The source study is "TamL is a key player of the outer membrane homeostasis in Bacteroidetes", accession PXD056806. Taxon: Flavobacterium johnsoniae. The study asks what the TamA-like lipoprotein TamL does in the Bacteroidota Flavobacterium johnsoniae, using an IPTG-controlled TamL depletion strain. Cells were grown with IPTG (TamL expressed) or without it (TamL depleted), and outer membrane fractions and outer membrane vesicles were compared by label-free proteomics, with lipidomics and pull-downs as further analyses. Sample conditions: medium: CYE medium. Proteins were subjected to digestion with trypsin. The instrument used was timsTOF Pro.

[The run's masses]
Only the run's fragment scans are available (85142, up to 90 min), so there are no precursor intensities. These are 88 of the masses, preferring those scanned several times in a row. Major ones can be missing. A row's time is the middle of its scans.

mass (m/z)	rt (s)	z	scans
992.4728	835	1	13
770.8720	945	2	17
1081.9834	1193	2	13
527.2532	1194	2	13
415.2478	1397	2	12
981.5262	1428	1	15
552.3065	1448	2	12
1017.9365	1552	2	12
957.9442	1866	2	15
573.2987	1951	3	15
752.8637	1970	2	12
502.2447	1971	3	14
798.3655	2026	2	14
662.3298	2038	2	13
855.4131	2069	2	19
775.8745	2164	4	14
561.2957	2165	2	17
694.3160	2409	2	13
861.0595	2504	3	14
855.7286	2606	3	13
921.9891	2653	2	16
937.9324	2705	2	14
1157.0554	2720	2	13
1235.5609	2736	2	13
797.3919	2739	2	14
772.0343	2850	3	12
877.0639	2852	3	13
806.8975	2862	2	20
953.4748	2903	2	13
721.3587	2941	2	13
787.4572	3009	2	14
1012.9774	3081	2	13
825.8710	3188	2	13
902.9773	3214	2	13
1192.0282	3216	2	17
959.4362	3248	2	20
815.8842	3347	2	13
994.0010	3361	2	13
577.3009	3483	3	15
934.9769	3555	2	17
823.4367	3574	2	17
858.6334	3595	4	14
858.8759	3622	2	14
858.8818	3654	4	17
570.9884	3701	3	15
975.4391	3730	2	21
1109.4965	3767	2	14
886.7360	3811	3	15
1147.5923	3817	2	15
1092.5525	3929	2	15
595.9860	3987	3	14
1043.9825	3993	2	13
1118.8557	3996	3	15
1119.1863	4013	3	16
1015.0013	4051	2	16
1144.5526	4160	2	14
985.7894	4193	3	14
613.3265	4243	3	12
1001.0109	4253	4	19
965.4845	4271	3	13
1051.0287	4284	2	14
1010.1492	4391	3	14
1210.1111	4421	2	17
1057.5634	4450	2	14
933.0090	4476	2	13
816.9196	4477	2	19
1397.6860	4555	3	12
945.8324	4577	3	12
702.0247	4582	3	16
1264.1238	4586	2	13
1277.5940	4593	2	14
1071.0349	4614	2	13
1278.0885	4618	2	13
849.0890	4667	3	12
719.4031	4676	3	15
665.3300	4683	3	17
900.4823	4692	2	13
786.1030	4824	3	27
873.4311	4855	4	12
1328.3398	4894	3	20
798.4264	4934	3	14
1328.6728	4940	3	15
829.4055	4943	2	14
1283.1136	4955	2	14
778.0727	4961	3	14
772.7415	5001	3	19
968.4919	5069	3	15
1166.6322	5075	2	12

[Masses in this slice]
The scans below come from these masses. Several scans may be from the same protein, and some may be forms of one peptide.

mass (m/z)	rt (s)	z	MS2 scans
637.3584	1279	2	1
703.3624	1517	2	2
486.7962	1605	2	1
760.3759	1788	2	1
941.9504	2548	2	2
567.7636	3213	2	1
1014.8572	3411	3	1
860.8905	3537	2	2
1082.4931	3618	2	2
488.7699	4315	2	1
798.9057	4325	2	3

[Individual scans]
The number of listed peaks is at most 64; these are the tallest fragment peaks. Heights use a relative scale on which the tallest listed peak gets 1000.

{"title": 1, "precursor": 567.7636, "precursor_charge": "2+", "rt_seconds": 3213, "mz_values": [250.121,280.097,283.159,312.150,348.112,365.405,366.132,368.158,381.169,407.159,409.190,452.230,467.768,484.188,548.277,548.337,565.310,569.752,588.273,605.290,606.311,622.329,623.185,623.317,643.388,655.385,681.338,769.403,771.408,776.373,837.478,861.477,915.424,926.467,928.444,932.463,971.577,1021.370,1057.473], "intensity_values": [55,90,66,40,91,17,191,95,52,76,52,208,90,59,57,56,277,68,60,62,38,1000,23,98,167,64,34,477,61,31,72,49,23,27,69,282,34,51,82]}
Interpretation: SDYFGLYNR, probability 0.99
Protein: TonB-dependent receptor (Fjoh_0249, A5FND5)
Peaks accounted for:
m/z 452.230: y(3) +YNR
m/z 565.310: y(4) +L
m/z 283.159: y(4) 2+
m/z 622.329: y(5) +G
m/z 769.403: y(6) +F
m/z 932.463: y(7) +Y
m/z 366.132: b(3) +SDY
m/z 548.277: y(4)-NH3
m/z 915.424: y(7)-NH3
m/z 348.112: b(3)-H2O
m/z 368.158: int(YFG)

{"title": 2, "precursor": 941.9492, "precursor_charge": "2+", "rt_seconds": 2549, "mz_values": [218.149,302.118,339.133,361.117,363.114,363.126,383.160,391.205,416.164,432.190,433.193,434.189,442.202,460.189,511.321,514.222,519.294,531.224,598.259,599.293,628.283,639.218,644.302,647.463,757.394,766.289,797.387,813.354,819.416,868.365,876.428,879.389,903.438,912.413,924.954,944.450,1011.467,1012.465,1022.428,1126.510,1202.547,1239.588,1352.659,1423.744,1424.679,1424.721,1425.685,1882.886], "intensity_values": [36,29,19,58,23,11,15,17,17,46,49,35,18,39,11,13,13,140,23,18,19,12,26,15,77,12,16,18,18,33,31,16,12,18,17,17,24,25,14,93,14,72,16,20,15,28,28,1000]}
Interpretation: MDNVAIIDSENYKGDAK, probability 0.99
Protein: TonB-dependent receptor (Fjoh_0249, A5FND5)
Peaks accounted for:
m/z 218.149: y(2) +AK
m/z 1011.467: y(9)
m/z 1126.510: y(10) +D
m/z 1239.588: y(11) +I
m/z 1352.659: y(12) +I
m/z 876.428: y(16) 2+
m/z 361.117: b(3) +MDN
m/z 460.189: b(4) +V
m/z 531.224: b(5) +A
m/z 644.302: b(6) +I
m/z 757.394: b(7) +I
m/z 1202.547: b(11)
m/z 432.190: a(4)
m/z 1882.886: prec
m/z 1012.465: y(9) iso1

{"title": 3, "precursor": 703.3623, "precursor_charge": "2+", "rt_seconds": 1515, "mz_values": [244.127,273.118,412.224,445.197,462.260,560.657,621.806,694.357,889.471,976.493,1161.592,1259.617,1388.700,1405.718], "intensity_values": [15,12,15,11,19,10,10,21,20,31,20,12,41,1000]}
Interpretation: KDSVSANELSEVK, probability 0.90
Protein: TonB-dependent receptor (Fjoh_0249, A5FND5)
Peaks accounted for:
m/z 462.260: y(4)
m/z 889.471: y(8)
m/z 976.493: y(9) +S
m/z 244.127: b(2) +KD
m/z 1259.617: b(12)
m/z 412.224: b(4)-H2O
m/z 621.806: b(12)-NH3 2+
m/z 694.357: prec-H2O 2+
m/z 1405.718: prec

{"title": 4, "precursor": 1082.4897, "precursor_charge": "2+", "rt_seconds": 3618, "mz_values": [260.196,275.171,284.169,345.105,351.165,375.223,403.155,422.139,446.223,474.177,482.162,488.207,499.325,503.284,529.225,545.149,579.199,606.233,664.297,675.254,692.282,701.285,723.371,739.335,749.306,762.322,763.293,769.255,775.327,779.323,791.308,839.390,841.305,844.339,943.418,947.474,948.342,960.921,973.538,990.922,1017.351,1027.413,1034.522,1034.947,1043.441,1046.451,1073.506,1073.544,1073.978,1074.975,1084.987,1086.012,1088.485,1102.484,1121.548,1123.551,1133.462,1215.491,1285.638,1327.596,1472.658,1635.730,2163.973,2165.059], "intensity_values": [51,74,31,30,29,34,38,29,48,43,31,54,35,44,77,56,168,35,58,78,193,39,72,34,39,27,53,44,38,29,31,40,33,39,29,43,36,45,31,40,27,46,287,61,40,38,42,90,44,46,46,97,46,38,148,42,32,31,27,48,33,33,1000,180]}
Interpretation: AIDDNYSTYSPVDGYQDLK, probability 0.99
Protein: Aminotransferase (SAMN05444388_101160, A0A1M5FXS2)
Peaks accounted for:
m/z 260.196: y(2) +LK
m/z 375.223: y(3) +D
m/z 503.284: y(4) +Q
m/z 723.371: y(6) +GY
m/z 1034.522: y(9) +PVD
m/z 1121.548: y(10) +S
m/z 1635.730: y(14)
m/z 529.225: b(5)
m/z 692.282: b(6) +Y
m/z 779.323: b(7) +S
m/z 1043.441: b(9) +TY
m/z 675.254: b(6)-NH3
m/z 664.297: a(6)
m/z 1073.978: prec-NH3 2+
m/z 2163.973: prec
m/z 345.105: int(DDN)

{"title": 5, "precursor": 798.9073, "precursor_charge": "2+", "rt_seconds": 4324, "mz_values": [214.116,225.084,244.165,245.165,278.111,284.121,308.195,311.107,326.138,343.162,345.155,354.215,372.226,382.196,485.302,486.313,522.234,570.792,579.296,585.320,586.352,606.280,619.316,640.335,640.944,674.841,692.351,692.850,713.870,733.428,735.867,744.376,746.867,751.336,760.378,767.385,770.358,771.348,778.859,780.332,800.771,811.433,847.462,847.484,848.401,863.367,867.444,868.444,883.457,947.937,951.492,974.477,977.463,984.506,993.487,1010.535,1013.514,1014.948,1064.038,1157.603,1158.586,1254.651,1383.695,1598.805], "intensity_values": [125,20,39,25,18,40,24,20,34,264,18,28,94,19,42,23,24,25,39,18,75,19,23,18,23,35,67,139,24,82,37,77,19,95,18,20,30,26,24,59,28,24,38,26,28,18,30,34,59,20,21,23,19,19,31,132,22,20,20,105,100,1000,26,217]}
Interpretation: NVEPFYNFTIQPK, probability 0.99
Protein: TonB-dependent receptor (Fjoh_0249, A5FND5)
Peaks accounted for:
m/z 244.165: y(2) +PK
m/z 372.226: y(3) +Q
m/z 485.302: y(4) +I
m/z 586.352: y(5) +T
m/z 733.428: y(6) +F
m/z 847.462: y(7) +N
m/z 1010.535: y(8) +Y
m/z 1157.603: y(9) +F
m/z 579.296: y(9) 2+
m/z 1254.651: y(10) +P
m/z 1383.695: y(11) +E
m/z 692.351: y(11) 2+
m/z 214.116: b(2) +NV
m/z 343.162: b(3) +E
m/z 354.215: y(3)-H2O
m/z 993.487: y(8)-NH3
m/z 570.792: y(9)-NH3 2+
m/z 619.316: y(10)-NH3 2+
m/z 326.138: b(3)-NH3
m/z 522.234: int(PFYN)

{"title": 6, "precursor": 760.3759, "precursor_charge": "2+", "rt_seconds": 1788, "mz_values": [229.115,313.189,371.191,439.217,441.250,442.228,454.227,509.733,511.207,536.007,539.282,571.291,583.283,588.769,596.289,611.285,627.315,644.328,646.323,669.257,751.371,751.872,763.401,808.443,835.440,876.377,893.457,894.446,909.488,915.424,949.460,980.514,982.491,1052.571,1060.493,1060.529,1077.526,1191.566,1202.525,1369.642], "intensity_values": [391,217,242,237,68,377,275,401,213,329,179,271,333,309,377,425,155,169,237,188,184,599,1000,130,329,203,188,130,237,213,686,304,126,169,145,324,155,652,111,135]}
Interpretation: not identified
Part of the spectrum fits: VEVNQGEPQVEYK (2+), giving y(3) 439.217, b(4) 442.228, y(6) 763.401, y(8) 949.460, y(9) 1077.526, y(10) 1191.566

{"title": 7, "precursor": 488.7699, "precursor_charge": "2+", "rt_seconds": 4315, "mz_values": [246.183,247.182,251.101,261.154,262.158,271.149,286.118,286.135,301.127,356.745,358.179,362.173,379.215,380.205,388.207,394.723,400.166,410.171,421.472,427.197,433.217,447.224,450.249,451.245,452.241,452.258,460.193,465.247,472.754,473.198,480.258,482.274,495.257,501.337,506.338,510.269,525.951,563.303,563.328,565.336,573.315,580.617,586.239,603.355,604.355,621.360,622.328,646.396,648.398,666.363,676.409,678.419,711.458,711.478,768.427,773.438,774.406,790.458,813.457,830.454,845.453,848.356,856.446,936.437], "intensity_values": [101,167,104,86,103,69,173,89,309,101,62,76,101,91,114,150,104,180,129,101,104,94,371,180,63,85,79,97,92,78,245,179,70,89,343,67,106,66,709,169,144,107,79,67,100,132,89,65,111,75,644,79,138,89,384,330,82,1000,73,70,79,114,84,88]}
Interpretation: WNILAGFR, probability 0.50; else WNIIAGFR, probability 0.50
These differ only by I and L, which have the same mass.
Protein: TonB-dependent receptor (Fjoh_0249, A5FND5)
Peaks accounted for (first sequence):
m/z 379.215: y(3) +GFR
m/z 450.249: y(4) +A
m/z 563.328: y(5) +L
m/z 676.409: y(6) +I
m/z 790.458: y(7) +N
m/z 301.127: b(2) +WN
m/z 433.217: y(4)-NH3
m/z 773.438: y(7)-NH3
m/z 510.269: b(4)-NH3
m/z 480.258: prec-NH3 2+

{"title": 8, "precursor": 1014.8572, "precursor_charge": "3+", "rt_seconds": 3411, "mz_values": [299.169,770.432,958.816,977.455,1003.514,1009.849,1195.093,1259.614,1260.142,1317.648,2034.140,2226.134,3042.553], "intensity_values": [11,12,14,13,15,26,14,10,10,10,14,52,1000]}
Interpretation: IGQLNQYTGDNQATGPITINPNKQSEIK, probability 0.60
Protein: Periplasmic beta-glucosidase (SAMN05444388_101366, A0A1M5GDM2), if the peptide is right
Peaks accounted for:
m/z 2226.134: y(21)
m/z 1195.093: y(22) 2+ +Y
m/z 299.169: b(3) +IGQ
m/z 3042.553: prec

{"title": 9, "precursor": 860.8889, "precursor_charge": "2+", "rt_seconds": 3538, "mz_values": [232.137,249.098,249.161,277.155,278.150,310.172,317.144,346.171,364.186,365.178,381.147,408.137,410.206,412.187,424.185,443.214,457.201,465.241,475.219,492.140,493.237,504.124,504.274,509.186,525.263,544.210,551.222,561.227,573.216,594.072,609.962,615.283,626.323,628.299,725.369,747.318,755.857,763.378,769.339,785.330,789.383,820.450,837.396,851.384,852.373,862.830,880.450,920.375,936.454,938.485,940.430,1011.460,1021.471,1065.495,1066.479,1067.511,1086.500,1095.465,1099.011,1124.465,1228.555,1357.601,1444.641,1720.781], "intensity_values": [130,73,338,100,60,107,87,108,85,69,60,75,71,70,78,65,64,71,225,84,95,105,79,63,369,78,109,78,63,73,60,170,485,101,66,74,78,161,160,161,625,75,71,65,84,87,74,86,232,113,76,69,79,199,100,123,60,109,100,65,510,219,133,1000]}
Interpretation: LYSEYEFYTTNYK, probability 0.99
Protein: TonB-dependent receptor (Fjoh_0249, A5FND5)
Peaks accounted for:
m/z 310.172: y(2) +YK
m/z 525.263: y(4) +TN
m/z 626.323: y(5) +T
m/z 789.383: y(6) +Y
m/z 936.454: y(7) +F
m/z 1065.495: y(8) +E
m/z 1228.555: y(9) +Y
m/z 1357.601: y(10) +E
m/z 1444.641: y(11) +S
m/z 277.155: b(2) +LY
m/z 364.186: b(3) +S
m/z 493.237: b(4) +E
m/z 785.330: b(6) +YE
m/z 1095.465: b(8) +FY
m/z 346.171: b(3)-H2O
m/z 475.219: b(4)-H2O
m/z 249.161: a(2)
m/z 852.373: prec-NH3 2+
m/z 1720.781: prec
m/z 317.144: int(TTN)
m/z 412.187: int(FYT)

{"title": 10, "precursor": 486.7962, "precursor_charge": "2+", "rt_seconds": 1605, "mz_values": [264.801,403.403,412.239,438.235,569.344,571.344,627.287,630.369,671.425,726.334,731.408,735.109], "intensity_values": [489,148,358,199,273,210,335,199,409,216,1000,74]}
Interpretation: IKTDINLR, probability 0.90
Protein: TonB-dependent receptor (Fjoh_0249, A5FND5)
Peaks accounted for:
m/z 630.369: y(5)
m/z 731.408: y(6) +T
m/z 571.344: b(5)

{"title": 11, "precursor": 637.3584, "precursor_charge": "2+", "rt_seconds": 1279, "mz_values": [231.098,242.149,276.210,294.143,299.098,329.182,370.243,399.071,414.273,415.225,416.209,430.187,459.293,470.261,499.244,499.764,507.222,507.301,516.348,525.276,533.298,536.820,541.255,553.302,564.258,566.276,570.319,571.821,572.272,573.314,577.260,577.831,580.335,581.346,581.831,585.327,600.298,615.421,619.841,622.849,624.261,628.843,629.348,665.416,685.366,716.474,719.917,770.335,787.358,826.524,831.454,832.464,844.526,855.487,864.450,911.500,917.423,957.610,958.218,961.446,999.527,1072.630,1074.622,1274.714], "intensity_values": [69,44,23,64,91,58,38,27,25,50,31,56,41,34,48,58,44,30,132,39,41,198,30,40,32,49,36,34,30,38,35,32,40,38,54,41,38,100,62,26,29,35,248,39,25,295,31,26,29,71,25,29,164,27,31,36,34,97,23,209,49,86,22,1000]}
Interpretation: NSDLQTVQIKK, probability 0.99
Protein: TonB-dependent receptor (Fjoh_0249, A5FND5)
Peaks accounted for:
m/z 516.348: y(4)
m/z 615.421: y(5) +V
m/z 716.474: y(6) +T
m/z 844.526: y(7) +Q
m/z 957.610: y(8) +L
m/z 1072.630: y(9) +D
m/z 536.820: y(9) 2+
m/z 580.335: y(10) 2+ +S
m/z 430.187: b(4)
m/z 999.527: b(9)
m/z 826.524: y(7)-H2O
m/z 571.821: y(10)-NH3 2+
m/z 299.098: b(3)-H2O
m/z 628.843: prec-NH3 2+
m/z 329.182: int(QTV)
m/z 370.243: int(QIK)

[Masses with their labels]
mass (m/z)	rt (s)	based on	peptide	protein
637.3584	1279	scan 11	NSDLQTVQIKK	TonB-dependent receptor (A5FND5)
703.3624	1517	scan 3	KDSVSANELSEVK	TonB-dependent receptor (A5FND5)
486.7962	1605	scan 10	IKTDINLR	TonB-dependent receptor (A5FND5)
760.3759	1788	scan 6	unknown	-
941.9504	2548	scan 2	MDNVAIIDSENYKGDAK	TonB-dependent receptor (A5FND5)
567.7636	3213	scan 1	SDYFGLYNR	TonB-dependent receptor (A5FND5)
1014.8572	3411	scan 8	IGQLNQYTGDNQATGPITINPNKQSEIK (uncertain)	Periplasmic beta-glucosidase (A0A1M5GDM2), if the peptide is right
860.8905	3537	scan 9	LYSEYEFYTTNYK	TonB-dependent receptor (A5FND5)
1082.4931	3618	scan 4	AIDDNYSTYSPVDGYQDLK	Aminotransferase (A0A1M5FXS2)
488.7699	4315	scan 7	WNILAGFR (I or L uncertain)	TonB-dependent receptor (A5FND5)
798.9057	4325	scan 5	NVEPFYNFTIQPK	TonB-dependent receptor (A5FND5)

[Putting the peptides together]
- Scans 1, 2, 3, 5, 7, 9, 10 and 11: 8 peptides of TonB-dependent receptor (Fjoh_0249, A5FND5). These scans cover residues 24-36, 215-227, 249-265, 283-295, 372-379, 569-588 and 604-611 of its 688 residues.